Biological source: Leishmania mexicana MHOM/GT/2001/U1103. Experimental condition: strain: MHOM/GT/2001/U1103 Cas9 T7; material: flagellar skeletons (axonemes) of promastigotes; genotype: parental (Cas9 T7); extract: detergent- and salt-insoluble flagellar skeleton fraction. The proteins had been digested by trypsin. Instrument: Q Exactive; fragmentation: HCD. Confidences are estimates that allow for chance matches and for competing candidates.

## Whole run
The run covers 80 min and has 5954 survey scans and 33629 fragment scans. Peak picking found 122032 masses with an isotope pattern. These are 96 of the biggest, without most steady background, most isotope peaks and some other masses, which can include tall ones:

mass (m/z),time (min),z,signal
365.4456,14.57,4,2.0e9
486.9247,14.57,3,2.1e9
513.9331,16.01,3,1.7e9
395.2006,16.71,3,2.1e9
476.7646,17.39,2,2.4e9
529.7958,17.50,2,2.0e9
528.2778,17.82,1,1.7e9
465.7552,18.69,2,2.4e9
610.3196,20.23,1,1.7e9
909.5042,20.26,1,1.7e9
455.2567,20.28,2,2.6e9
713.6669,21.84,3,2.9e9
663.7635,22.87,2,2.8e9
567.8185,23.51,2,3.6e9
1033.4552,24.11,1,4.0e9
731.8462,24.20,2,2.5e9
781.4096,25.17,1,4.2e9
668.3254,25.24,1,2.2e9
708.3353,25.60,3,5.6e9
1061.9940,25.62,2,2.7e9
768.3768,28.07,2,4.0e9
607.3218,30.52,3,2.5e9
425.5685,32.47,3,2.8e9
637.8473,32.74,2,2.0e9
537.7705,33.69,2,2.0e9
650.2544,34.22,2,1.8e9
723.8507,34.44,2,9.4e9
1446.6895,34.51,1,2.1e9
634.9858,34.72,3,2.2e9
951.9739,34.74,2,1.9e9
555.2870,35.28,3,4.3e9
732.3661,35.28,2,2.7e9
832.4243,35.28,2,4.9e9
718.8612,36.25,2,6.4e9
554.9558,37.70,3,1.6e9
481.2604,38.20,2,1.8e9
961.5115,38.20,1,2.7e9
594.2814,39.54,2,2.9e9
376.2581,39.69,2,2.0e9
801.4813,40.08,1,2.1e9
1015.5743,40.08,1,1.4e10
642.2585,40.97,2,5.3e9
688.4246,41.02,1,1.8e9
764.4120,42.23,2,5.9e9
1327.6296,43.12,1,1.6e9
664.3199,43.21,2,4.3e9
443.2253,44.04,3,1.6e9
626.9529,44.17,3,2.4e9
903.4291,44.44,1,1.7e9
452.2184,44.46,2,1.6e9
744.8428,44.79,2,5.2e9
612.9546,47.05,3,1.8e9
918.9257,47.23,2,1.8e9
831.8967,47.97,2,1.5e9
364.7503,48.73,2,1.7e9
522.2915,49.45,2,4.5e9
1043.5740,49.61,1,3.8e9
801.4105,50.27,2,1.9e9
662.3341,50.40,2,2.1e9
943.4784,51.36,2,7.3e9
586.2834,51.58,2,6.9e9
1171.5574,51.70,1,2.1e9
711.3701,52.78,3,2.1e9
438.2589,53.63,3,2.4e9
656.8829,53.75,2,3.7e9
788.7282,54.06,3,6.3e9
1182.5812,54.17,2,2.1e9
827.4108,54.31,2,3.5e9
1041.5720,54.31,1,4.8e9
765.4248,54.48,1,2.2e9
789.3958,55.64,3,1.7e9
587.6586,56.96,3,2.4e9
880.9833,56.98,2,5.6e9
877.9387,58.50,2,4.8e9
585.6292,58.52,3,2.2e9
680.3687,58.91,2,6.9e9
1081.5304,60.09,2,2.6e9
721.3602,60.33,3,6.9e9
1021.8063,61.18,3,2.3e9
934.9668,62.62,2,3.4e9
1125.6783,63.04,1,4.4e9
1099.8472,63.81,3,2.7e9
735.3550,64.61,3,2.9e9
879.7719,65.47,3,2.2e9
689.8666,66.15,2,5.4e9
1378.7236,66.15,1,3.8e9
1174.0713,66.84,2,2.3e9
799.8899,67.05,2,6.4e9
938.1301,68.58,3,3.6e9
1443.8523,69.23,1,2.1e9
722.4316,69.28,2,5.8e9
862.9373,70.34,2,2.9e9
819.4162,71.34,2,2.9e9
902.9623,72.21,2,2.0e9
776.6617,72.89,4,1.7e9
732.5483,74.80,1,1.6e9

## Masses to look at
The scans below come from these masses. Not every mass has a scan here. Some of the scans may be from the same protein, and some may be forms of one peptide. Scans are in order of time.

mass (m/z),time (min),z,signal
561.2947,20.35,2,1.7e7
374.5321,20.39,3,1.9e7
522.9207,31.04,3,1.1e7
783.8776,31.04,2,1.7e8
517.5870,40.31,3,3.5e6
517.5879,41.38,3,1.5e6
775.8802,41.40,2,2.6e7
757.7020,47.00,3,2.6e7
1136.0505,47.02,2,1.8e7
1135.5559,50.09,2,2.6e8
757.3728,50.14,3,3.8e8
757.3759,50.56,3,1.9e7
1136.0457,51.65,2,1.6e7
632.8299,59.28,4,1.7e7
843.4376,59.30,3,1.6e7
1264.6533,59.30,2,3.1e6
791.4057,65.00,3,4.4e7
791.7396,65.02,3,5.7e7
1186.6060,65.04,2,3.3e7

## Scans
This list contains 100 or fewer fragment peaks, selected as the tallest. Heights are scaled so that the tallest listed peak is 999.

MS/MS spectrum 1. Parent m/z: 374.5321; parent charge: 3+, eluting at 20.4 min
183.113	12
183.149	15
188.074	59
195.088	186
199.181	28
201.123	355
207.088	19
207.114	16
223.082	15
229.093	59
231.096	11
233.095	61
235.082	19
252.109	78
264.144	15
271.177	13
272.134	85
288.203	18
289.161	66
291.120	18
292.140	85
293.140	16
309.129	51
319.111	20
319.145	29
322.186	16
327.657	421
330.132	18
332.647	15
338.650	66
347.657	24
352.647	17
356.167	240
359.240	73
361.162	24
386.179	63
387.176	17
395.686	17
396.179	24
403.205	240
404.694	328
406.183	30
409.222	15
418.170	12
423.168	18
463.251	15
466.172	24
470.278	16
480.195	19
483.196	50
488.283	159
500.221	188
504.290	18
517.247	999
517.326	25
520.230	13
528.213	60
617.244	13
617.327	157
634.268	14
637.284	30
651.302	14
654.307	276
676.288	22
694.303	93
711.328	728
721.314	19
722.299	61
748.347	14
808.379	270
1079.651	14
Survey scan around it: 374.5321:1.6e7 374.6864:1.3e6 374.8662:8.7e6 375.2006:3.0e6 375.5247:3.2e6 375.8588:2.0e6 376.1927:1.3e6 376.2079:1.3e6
Top hit: SLIPGHNNNR, high
Protein: EF-hand domain-containing protein (LMXM_36_3620, E9ATE1)
Identified fragments: 183.113 (b2-H2O), 195.088 (int. GH), 201.123 (b2), 229.093 (int. NN), 252.109 (int. HN), 272.134 (y2-NH3), 289.161 (y2), 292.140 (int. PGH), 309.129 (int. GHN), 319.145 (y5-NH3^2), 327.657 (y5^2), 347.657 (y6-NH3^2), 356.167 (y6^2), 386.179 (y3-NH3), 396.179 (y7-NH3^2), 403.205 (y3), 404.694 (y7^2), 406.183 (int. PGHN), 480.195 (int. HNNN), 500.221 (y4-NH3), 517.247 (y4), 520.230 (int. PGHNN), 634.268 (int. PGHNNN), 637.284 (y5-NH3), 654.307 (y5), 694.303 (y6-NH3), 711.328 (y6), 808.379 (y7)

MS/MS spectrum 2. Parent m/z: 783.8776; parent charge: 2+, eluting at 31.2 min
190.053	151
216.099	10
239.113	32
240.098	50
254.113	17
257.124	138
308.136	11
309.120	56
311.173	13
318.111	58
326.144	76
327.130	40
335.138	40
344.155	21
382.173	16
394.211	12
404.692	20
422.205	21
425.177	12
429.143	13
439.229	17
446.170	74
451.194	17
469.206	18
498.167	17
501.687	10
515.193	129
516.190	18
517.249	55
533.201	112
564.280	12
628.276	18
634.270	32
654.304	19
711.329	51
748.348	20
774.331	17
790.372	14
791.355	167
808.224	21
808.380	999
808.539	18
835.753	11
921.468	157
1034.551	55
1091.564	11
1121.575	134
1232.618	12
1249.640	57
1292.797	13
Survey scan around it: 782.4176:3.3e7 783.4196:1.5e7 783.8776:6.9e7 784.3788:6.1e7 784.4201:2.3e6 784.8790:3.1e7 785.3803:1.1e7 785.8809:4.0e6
Against scan 1, this peptide measures about 445.17 Da heavier. The peaks in common include that scan's y4, y5, y6, y7 and y7^2.
Top hit: (+42.01)-M(+15.99)QQSLIPGHNNNR, high
Protein: EF-hand domain-containing protein (LMXM_36_3620, E9ATE1)
Identified fragments: 190.053 (b1), 216.099 (int. QS), 254.113 (b2-CH4SO), 257.124 (int. QQ), 318.111 (b2), 326.144 (int. QQS-H2O), 344.155 (int. QQS), 382.173 (b3-CH4SO), 404.692 (y7^2), 429.143 (b3-NH3), 446.170 (b3), 469.206 (b4-CH4SO), 515.193 (b4-H2O), 517.249 (y4), 533.201 (b4), 628.276 (b5-H2O), 634.270 (int. PGHNNN), 654.304 (y5), 711.329 (y6), 791.355 (y7-NH3), 808.380 (y7), 921.468 (y8), 1034.551 (y9), 1121.575 (y10), 1232.618 (y11-NH3), 1249.640 (y11)

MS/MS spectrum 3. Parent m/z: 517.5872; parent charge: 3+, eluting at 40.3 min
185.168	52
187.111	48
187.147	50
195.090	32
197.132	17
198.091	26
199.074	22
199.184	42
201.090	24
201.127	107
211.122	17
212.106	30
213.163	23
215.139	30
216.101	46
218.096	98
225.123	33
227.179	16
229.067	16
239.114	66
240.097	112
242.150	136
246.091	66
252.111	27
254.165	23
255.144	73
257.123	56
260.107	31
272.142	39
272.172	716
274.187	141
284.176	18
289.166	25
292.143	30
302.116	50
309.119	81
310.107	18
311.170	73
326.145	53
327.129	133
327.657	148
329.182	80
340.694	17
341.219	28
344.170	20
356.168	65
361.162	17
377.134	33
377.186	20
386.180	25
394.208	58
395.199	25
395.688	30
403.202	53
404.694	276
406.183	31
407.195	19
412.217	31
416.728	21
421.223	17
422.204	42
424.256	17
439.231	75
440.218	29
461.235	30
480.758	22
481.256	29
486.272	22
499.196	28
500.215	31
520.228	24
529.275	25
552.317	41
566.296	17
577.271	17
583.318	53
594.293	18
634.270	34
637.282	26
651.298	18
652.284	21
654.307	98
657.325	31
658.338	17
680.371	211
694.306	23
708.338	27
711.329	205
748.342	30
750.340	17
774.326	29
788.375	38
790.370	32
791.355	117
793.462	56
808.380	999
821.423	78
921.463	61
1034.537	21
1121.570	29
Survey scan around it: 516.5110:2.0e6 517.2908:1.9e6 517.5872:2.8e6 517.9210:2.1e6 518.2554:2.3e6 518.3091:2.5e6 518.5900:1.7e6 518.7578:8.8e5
Compared with scan 2, this peptide measures about 16.00 Da lighter. Recurring here: scan 2's y5, y6, y7, y7^2, y8 and y10. Moved by the same mass: scan 2's b2 to 302.116.
Top hit: (+42.01)-MQQSLIPGHNNNR, high
Protein: EF-hand domain-containing protein (LMXM_36_3620, E9ATE1)
Identified fragments: 292.143 (int. PGH), 302.116 (b2), 311.170 (int. QSL-H2O), 327.657 (y5^2), 329.182 (int. QSL), 356.168 (y6^2), 386.180 (y3-NH3), 403.202 (y3), 404.694 (y7^2), 406.183 (int. PGHN), 461.235 (y8^2), 499.196 (b4-H2O), 500.215 (y4-NH3), 520.228 (int. PGHNN), 634.270 (int. PGHNNN), 637.282 (y5-NH3), 654.307 (y5), 694.306 (y6-NH3), 711.329 (y6), 791.355 (y7-NH3), 808.380 (y7), 921.463 (y8), 1121.570 (y10)

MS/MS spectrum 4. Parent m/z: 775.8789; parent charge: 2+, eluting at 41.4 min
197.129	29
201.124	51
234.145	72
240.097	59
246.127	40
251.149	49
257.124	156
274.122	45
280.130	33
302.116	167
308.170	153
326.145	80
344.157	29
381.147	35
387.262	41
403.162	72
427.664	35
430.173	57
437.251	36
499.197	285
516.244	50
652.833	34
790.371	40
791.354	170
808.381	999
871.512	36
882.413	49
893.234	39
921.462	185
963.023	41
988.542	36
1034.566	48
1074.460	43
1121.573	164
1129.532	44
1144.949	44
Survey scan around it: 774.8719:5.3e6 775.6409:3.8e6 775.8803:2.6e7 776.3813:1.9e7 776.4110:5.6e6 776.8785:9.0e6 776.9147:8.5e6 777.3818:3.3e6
Same neutral mass as scan 3, in a different charge state. Recurring here: scan 3's b2, y7, y8 and y10.
Top hit: (+42.01)-MQQSLIPGHNNNR, fairly high
Protein: EF-hand domain-containing protein (LMXM_36_3620, E9ATE1)
Identified fragments: 201.124 (int. SL), 257.124 (int. QQ), 274.122 (a2), 302.116 (b2), 326.145 (int. QQS-H2O), 344.157 (int. QQS), 430.173 (b3), 499.197 (b4-H2O), 791.354 (y7-NH3), 808.381 (y7), 921.462 (y8), 1121.573 (y10)

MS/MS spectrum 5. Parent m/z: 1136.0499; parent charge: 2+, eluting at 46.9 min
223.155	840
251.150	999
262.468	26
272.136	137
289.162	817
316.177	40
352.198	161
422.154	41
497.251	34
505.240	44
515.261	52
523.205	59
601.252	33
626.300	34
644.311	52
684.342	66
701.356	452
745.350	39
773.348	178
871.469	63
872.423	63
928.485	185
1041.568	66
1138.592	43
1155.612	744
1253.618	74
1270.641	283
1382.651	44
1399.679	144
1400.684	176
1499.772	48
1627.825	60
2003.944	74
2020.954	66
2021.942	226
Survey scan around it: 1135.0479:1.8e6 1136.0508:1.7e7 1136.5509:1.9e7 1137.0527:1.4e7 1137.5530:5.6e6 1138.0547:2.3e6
Top hit: HLTYEEVEN(+0.98)NIGGLPVTDNR, high
Protein: EF-hand domain-containing protein (LMXM_36_3620, E9ATE1)
Identified fragments: 223.155 (a2), 251.150 (b2), 272.136 (y2-NH3), 289.162 (y2), 352.198 (b3), 422.154 (int. YEE), 497.251 (b4-H2O), 505.240 (y4), 515.261 (b4), 523.205 (int. TYEE), 626.300 (b5-H2O), 644.311 (b5), 701.356 (y6), 745.350 (a6), 773.348 (b6), 871.469 (y8), 872.423 (b7), 928.485 (y9), 1041.568 (y10), 1138.592 (y11-NH3), 1155.612 (y11), 1253.618 (y12-NH3), 1270.641 (y12), 1382.651 (y13-NH3), 1399.679 (y13), 1400.684 (y13 13C), 2020.954 (y18)

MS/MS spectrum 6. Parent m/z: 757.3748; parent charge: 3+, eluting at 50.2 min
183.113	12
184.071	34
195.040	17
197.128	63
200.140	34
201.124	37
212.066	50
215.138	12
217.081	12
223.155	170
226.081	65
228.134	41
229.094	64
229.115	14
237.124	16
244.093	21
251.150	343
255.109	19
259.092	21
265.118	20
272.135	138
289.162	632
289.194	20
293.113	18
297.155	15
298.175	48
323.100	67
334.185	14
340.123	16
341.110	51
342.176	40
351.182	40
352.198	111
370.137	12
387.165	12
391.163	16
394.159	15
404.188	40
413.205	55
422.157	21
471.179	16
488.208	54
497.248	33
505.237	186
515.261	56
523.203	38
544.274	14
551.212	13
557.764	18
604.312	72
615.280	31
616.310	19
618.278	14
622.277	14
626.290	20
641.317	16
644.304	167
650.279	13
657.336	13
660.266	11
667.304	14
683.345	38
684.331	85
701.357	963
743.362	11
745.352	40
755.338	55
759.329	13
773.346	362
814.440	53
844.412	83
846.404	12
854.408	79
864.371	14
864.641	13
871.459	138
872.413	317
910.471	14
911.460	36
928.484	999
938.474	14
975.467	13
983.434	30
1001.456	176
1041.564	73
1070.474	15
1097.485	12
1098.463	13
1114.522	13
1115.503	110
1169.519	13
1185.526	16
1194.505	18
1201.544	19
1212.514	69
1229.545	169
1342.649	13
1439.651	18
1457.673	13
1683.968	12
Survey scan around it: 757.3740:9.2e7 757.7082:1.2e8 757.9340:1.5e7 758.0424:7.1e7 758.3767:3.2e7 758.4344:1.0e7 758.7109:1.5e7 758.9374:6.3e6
Against scan 5, the neutral mass is about 0.98 Da lighter. The peaks in common include that scan's b6, b7, y2, y4, y6, y8, y9 and y10.
Top hit: HLTYEEVENNIGGLPVTDNR, high
Protein: EF-hand domain-containing protein (LMXM_36_3620, E9ATE1)
Identified fragments: 183.113 (int. VT-H2O), 197.128 (int. PV), 200.140 (int. NI-CO), 201.124 (int. VT), 215.138 (int. LT), 217.081 (int. TD), 223.155 (a2), 226.081 (int. EN-H2O), 228.134 (int. NI), 229.094 (int. NN), 237.124 (int. TY-CO), 244.093 (int. EN), 251.150 (b2), 259.092 (int. EE), 265.118 (int. TY), 272.135 (y2-NH3), 289.162 (y2), 293.113 (int. YE), 298.175 (int. PVT), 334.185 (b3-H2O), 342.176 (y6-H2O^2), 351.182 (y6^2), 352.198 (b3), 387.165 (y3-NH3), 394.159 (int. TYE), 404.188 (y3), 413.205 (int. PVTD), 422.157 (int. YEE), 488.208 (y4-NH3), 497.248 (b4-H2O), 505.237 (y4), 515.261 (b4), 523.203 (int. TYEE), 615.280 (b10^2), 616.310 (a5), 626.290 (b5-H2O), 644.304 (b5), 683.345 (y6-H2O), 684.331 (y6-NH3), 701.357 (y6), 745.352 (a6), 755.338 (b6-H2O), 773.346 (b6), 814.440 (y7), 854.408 (b7-H2O), 871.459 (y8), 872.413 (b7), 910.471 (y9-H2O), 911.460 (y9-NH3), 928.484 (y9), 1001.456 (b8), 1041.564 (y10), 1097.485 (b9-H2O), 1098.463 (b9-NH3), 1115.503 (b9), 1201.544 (a10), 1212.514 (b10-NH3), 1229.545 (b10), 1439.651 (b13-NH3)

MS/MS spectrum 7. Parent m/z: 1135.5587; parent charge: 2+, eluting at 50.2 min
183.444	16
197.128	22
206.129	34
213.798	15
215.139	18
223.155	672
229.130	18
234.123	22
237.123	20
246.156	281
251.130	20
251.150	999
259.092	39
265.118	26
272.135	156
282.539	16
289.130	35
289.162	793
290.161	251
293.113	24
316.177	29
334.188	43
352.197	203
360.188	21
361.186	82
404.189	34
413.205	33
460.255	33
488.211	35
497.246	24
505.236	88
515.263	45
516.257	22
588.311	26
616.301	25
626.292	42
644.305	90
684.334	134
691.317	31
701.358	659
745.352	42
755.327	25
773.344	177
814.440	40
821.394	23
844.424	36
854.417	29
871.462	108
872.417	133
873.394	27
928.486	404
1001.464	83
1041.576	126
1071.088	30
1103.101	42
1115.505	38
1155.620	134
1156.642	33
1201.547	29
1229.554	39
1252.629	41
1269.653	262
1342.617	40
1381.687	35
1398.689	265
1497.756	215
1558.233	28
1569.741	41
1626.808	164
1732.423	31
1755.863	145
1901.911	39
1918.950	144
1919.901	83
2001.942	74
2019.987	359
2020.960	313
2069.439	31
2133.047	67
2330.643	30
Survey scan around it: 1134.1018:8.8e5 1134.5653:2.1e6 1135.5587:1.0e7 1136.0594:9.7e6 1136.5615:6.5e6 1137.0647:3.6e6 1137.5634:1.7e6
The same neutral mass as scan 6, at another charge and at about the same time. Shared peaks include scan 6's y2, y3, y4, y6, y7, y8, y9 and y10.
Top hit: HLTYEEVENNIGGLPVTDNR, high
Protein: EF-hand domain-containing protein (LMXM_36_3620, E9ATE1)
Identified fragments: 197.128 (int. PV), 215.139 (int. LT), 223.155 (a2), 237.123 (int. TY-CO), 251.150 (b2), 259.092 (int. EE), 265.118 (int. TY), 272.135 (y2-NH3), 289.162 (y2), 293.113 (int. YE), 334.188 (b3-H2O), 352.197 (b3), 404.189 (y3), 413.205 (int. PVTD), 488.211 (y4-NH3), 497.246 (b4-H2O), 505.236 (y4), 515.263 (b4), 626.292 (b5-H2O), 644.305 (b5), 684.334 (y6-NH3), 691.317 (b12-H2O^2), 701.358 (y6), 745.352 (a6), 755.327 (b6-H2O), 773.344 (b6), 814.440 (y7), 844.424 (a7), 854.417 (b7-H2O), 871.462 (y8), 872.417 (b7), 928.486 (y9), 1001.464 (b8), 1041.576 (y10), 1115.505 (b9), 1155.620 (y11), 1201.547 (a10), 1229.554 (b10), 1252.629 (y12-NH3), 1269.653 (y12), 1342.617 (b11), 1381.687 (y13-NH3), 1398.689 (y13), 1497.756 (y14), 1569.741 (b14), 1626.808 (y15), 1755.863 (y16), 1901.911 (y17-NH3), 1918.950 (y17), 2001.942 (y18-H2O), 2019.987 (y18), 2133.047 (y19)

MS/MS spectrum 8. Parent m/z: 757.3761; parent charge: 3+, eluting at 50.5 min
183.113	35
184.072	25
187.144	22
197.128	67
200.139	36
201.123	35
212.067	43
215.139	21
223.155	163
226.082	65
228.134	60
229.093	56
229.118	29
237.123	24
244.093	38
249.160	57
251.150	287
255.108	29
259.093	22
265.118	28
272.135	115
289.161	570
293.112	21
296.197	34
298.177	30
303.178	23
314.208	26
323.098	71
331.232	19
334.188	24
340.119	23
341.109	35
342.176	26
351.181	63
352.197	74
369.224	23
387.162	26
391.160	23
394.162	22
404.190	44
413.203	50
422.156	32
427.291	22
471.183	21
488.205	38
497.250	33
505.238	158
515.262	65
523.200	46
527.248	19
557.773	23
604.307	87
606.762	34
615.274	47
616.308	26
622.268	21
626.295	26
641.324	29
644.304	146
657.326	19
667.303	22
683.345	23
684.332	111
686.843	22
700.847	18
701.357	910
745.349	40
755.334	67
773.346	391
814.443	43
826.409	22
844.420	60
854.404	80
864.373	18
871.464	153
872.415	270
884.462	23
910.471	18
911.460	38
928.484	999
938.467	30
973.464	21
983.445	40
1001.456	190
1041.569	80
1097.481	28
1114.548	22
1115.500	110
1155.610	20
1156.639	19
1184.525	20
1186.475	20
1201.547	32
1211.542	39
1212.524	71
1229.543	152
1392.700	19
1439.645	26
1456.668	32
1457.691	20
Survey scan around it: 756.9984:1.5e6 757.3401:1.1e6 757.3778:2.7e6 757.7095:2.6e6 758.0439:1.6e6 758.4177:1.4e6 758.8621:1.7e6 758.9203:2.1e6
The same neutral mass as scan 7, in a different charge state and at about the same time. Recurring here: that scan's y3, y4, y6, y7, y8, y9, y10 and y11.
Top hit: HLTYEEVENNIGGLPVTDNR, high
Protein: EF-hand domain-containing protein (LMXM_36_3620, E9ATE1)
Identified fragments: 183.113 (int. VT-H2O), 187.144 (int. LT-CO), 197.128 (int. PV), 200.139 (int. NI-CO), 201.123 (int. VT), 215.139 (int. LT), 223.155 (a2), 226.082 (int. EN-H2O), 228.134 (int. NI), 229.093 (int. NN), 229.118 (int. EV), 237.123 (int. TY-CO), 244.093 (int. EN), 251.150 (b2), 259.093 (int. EE), 265.118 (int. TY), 272.135 (y2-NH3), 289.161 (y2), 293.112 (int. YE), 298.177 (int. PVT), 334.188 (b3-H2O), 342.176 (y6-H2O^2), 351.181 (y6^2), 352.197 (b3), 387.162 (y3-NH3), 394.162 (int. TYE), 404.190 (y3), 413.203 (int. PVTD), 422.156 (int. YEE), 488.205 (y4-NH3), 497.250 (b4-H2O), 505.238 (y4), 515.262 (b4), 523.200 (int. TYEE), 527.248 (int. PVTDN), 604.307 (y5), 606.762 (b10-NH3^2), 615.274 (b10^2), 616.308 (a5), 626.295 (b5-H2O), 644.304 (b5), 683.345 (y6-H2O), 684.332 (y6-NH3), 701.357 (y6), 745.349 (a6), 755.334 (b6-H2O), 773.346 (b6), 814.443 (y7), 844.420 (a7), 854.404 (b7-H2O), 871.464 (y8), 872.415 (b7), 910.471 (y9-H2O), 911.460 (y9-NH3), 928.484 (y9), 973.464 (a8), 983.445 (b8-H2O), 1001.456 (b8), 1041.569 (y10), 1097.481 (b9-H2O), 1115.500 (b9), 1155.610 (y11), 1201.547 (a10), 1211.542 (b10-H2O), 1212.524 (b10-NH3), 1229.543 (b10), 1439.645 (b13-NH3), 1456.668 (b13)

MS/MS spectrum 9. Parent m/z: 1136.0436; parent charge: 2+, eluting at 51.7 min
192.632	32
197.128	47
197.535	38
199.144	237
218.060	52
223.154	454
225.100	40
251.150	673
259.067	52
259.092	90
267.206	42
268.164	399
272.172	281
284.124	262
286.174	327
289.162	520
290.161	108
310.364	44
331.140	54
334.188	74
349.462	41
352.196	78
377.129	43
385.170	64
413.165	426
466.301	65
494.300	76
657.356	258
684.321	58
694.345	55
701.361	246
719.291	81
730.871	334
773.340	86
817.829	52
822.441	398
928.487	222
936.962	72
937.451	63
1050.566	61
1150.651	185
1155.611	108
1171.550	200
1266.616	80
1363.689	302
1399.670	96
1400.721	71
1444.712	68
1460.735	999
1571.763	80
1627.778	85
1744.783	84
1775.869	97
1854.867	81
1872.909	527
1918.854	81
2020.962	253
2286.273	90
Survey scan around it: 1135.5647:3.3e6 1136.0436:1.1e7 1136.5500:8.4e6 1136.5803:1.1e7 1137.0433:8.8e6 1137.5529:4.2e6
The same precursor as scan 5, but 5 min later. Recurring here: scan 5's b3, b6, y2, y6, y9, y11, y13 and y18.
Top hit: HLTYEEVEN(+0.98)NIGGLPVTDNR, fairly high
Protein: EF-hand domain-containing protein (LMXM_36_3620, E9ATE1)
Identified fragments: 223.154 (a2), 251.150 (b2), 268.164 (int. GLP), 289.162 (y2), 334.188 (b3-H2O), 352.196 (b3), 684.321 (y6-NH3), 701.361 (y6), 773.340 (b6), 928.487 (y9), 1155.611 (y11), 1399.670 (y13), 1627.778 (y15), 2020.962 (y18)

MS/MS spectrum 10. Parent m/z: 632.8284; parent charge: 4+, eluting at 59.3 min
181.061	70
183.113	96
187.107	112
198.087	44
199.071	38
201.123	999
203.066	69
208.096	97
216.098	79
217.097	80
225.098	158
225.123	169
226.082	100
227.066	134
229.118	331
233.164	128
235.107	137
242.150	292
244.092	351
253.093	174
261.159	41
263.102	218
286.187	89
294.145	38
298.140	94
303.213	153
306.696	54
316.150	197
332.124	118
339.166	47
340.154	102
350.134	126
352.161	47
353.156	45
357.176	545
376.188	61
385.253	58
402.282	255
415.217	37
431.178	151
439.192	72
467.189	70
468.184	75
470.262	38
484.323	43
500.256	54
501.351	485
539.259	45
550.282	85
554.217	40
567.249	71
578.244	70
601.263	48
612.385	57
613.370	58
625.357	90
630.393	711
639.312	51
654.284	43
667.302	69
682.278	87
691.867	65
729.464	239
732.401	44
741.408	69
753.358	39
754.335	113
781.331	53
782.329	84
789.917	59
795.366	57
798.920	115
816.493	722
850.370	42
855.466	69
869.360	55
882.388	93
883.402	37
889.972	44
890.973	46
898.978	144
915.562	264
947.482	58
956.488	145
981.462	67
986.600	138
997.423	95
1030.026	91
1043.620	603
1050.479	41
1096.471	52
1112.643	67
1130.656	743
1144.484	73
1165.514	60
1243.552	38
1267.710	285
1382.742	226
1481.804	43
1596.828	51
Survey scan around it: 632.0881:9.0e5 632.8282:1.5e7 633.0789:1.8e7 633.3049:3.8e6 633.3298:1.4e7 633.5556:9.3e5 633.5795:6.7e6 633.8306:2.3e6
Top hit: IQDLFDSLDVDHSGAVSVEVVKR, high
Protein: EF-hand domain-containing protein (LMXM_36_3620, E9ATE1)
Identified fragments: 183.113 (int. SL-H2O), 187.107 (int. VS), 198.087 (int. SGA-H2O), 201.123 (int. SL), 203.066 (int. DS), 216.098 (int. SGA), 225.098 (int. HS), 225.123 (b2-NH3), 229.118 (int. DL), 233.164 (int. LF-CO), 235.107 (int. FD-CO), 242.150 (b2), 244.092 (int. QD), 253.093 (int. DH), 261.159 (int. LF), 263.102 (int. FD), 286.187 (y2-NH3), 298.140 (int. DSL-H2O), 303.213 (y2), 306.696 (y5-H2O^2), 316.150 (int. DSL), 332.124 (int. FDS-H2O), 339.166 (b3-H2O), 340.154 (b3-NH3), 350.134 (int. FDS), 352.161 (int. VDH), 353.156 (int. HSGA), 357.176 (b3), 376.188 (int. DLF), 385.253 (y3-NH3), 402.282 (y3), 415.217 (int. SLDV), 431.178 (int. DSLD), 439.192 (int. VDHS), 467.189 (int. DVDH), 470.262 (b4), 484.323 (y4-NH3), 501.351 (y4), 612.385 (y5-H2O), 613.370 (y5-NH3), 625.357 (y12-H2O^2), 630.393 (y5), 691.867 (y13^2), 729.464 (y6), 732.401 (y14-H2O^2), 741.408 (y14^2), 789.917 (y15-H2O^2), 798.920 (y15^2), 816.493 (y7), 855.466 (y16^2), 889.972 (y17-H2O^2), 898.978 (y17^2), 915.562 (y8), 947.482 (y18-H2O^2), 956.488 (y18^2), 986.600 (y9), 1030.026 (y19^2), 1043.620 (y10), 1112.643 (y11-H2O), 1130.656 (y11), 1267.710 (y12), 1382.742 (y13), 1481.804 (y14), 1596.828 (y15)

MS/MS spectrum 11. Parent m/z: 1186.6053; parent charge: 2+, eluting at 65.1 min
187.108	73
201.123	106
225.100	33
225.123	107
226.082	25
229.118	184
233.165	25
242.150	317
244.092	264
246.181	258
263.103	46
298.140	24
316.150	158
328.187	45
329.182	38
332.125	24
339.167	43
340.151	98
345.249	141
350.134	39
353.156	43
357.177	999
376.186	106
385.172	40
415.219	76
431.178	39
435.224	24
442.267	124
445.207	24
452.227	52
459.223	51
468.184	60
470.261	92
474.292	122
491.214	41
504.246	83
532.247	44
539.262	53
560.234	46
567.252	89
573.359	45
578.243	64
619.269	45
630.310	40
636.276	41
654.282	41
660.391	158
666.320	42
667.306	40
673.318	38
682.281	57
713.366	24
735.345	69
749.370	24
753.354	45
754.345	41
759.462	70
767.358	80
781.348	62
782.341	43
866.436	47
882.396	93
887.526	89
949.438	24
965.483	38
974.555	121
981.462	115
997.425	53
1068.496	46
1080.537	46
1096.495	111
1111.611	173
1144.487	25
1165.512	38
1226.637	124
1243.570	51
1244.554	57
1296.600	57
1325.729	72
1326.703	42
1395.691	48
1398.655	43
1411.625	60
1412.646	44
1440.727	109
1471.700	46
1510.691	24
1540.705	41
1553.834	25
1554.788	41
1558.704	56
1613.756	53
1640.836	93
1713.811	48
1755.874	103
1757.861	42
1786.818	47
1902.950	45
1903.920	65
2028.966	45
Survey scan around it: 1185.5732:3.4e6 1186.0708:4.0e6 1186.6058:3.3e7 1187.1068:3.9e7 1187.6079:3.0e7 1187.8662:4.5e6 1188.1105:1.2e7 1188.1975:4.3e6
Compared with scan 10, this peptide measures about 156.09 Da lighter. Recurring here: scan 10's b2, b3 and b4. Shifted by that mass: that scan's y7 to 660.391 (y6 here), y8 to 759.462 (y7 here), y10 to 887.526 (y9 here), y11 to 974.555 (y10 here), y12 to 1111.611 (y11 here).
Top hit: IQDLFDSLDVDHSGAVSVEVVK, high
Protein: EF-hand domain-containing protein (LMXM_36_3620, E9ATE1)
Identified fragments: 187.108 (int. VS), 201.123 (int. SL), 225.100 (int. HS), 225.123 (b2-NH3), 229.118 (int. DL), 242.150 (b2), 244.092 (int. QD), 246.181 (y2), 263.103 (int. FD), 298.140 (int. DSL-H2O), 316.150 (int. DSL), 328.187 (int. LDV), 329.182 (a3), 332.125 (int. FDS-H2O), 339.167 (b3-H2O), 340.151 (b3-NH3), 345.249 (y3), 350.134 (int. FDS), 353.156 (int. HSGA), 357.177 (b3), 376.186 (int. DLF), 415.219 (int. SLDV), 431.178 (int. DSLD), 442.267 (a4), 470.261 (b4), 474.292 (y4), 491.214 (int. DLFD), 504.246 (int. QDLF), 573.359 (y5), 660.391 (y6), 759.462 (y7), 887.526 (y9), 974.555 (y10), 1111.611 (y11), 1226.637 (y12), 1243.570 (b11-H2O), 1244.554 (b11-NH3), 1398.655 (b12), 1440.727 (y14), 1553.834 (y15), 1613.756 (b15), 1640.836 (y16), 1755.874 (y17), 1902.950 (y18)

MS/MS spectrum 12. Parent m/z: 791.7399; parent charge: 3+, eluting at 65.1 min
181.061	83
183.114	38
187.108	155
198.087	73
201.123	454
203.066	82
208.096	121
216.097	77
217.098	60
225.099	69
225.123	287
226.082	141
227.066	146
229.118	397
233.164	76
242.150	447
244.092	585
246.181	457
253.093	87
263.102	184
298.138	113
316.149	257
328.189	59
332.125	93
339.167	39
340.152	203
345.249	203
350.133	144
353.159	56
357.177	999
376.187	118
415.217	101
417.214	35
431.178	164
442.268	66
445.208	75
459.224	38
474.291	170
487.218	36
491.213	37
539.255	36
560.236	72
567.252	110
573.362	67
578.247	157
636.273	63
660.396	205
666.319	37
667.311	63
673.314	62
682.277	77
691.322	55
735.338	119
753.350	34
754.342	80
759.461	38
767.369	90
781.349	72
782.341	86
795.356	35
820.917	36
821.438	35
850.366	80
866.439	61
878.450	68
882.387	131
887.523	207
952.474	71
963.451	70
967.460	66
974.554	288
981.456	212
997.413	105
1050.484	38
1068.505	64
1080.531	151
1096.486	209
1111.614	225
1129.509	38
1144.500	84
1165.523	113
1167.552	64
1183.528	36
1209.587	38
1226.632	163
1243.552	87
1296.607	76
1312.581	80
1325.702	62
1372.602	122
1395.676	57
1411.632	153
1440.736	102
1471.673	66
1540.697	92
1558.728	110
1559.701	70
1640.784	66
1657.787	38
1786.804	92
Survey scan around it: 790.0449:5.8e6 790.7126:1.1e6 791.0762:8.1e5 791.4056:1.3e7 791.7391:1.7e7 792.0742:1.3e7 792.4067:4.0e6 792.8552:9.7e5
Top hit: IQDLFDSLDVDHSGAVSVEVVK with an M+1 precursor, high
Protein: EF-hand domain-containing protein (LMXM_36_3620, E9ATE1)
Identified fragments: 198.087 (int. SGA-H2O), 216.097 (int. SGA), 225.123 (b2-NH3), 242.150 (b2), 246.181 (y2), 298.138 (int. DSL-H2O), 316.149 (int. DSL), 328.189 (int. LDV), 332.125 (int. FDS-H2O), 339.167 (b3-H2O), 340.152 (b3-NH3), 345.249 (y3), 350.133 (int. FDS), 353.159 (int. HSGA), 357.177 (b3), 376.187 (int. DLF), 415.217 (int. SLDV), 431.178 (int. DSLD), 474.291 (y4), 491.213 (int. DLFD), 573.362 (y5), 660.396 (y6), 691.322 (b12-NH3^2), 759.461 (y7), 820.917 (y16^2), 878.450 (y17^2), 887.523 (y9), 974.554 (y10), 1111.614 (y11), 1226.632 (y12), 1325.702 (y13), 1440.736 (y14)

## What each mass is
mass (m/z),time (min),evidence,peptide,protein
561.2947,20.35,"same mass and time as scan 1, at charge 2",SLIPGHNNNR,EF-hand domain-containing protein (E9ATE1)
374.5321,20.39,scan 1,SLIPGHNNNR,EF-hand domain-containing protein (E9ATE1)
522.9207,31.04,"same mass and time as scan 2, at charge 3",(+42.01)-M(+15.99)QQSLIPGHNNNR,EF-hand domain-containing protein (E9ATE1)
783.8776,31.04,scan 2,(+42.01)-M(+15.99)QQSLIPGHNNNR,EF-hand domain-containing protein (E9ATE1)
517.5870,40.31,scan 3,(+42.01)-MQQSLIPGHNNNR,EF-hand domain-containing protein (E9ATE1)
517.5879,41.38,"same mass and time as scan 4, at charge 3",(+42.01)-MQQSLIPGHNNNR,EF-hand domain-containing protein (E9ATE1)
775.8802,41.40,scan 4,(+42.01)-MQQSLIPGHNNNR,EF-hand domain-containing protein (E9ATE1)
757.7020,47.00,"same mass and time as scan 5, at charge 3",HLTYEEVEN(+0.98)NIGGLPVTDNR,EF-hand domain-containing protein (E9ATE1)
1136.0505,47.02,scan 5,HLTYEEVEN(+0.98)NIGGLPVTDNR,EF-hand domain-containing protein (E9ATE1)
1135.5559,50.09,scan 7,HLTYEEVENNIGGLPVTDNR,EF-hand domain-containing protein (E9ATE1)
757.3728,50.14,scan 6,HLTYEEVENNIGGLPVTDNR,EF-hand domain-containing protein (E9ATE1)
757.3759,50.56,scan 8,HLTYEEVENNIGGLPVTDNR,EF-hand domain-containing protein (E9ATE1)
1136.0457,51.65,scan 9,HLTYEEVEN(+0.98)NIGGLPVTDNR,EF-hand domain-containing protein (E9ATE1)
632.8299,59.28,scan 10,IQDLFDSLDVDHSGAVSVEVVKR,EF-hand domain-containing protein (E9ATE1)
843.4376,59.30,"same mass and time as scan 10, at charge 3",IQDLFDSLDVDHSGAVSVEVVKR,EF-hand domain-containing protein (E9ATE1)
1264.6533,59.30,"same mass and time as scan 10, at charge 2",IQDLFDSLDVDHSGAVSVEVVKR,EF-hand domain-containing protein (E9ATE1)
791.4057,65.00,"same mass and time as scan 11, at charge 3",IQDLFDSLDVDHSGAVSVEVVK,EF-hand domain-containing protein (E9ATE1)
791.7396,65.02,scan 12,IQDLFDSLDVDHSGAVSVEVVK with an M+1 precursor,EF-hand domain-containing protein (E9ATE1)
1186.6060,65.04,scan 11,IQDLFDSLDVDHSGAVSVEVVK,EF-hand domain-containing protein (E9ATE1)

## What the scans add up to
- Scans 1, 2, 3, 4, 5, 6, 7, 8, 9, 10, 11 and 12: 5 peptides of EF-hand domain-containing protein (LMXM_36_3620, E9ATE1). These scans cover residues 1-56 of its 103 residues.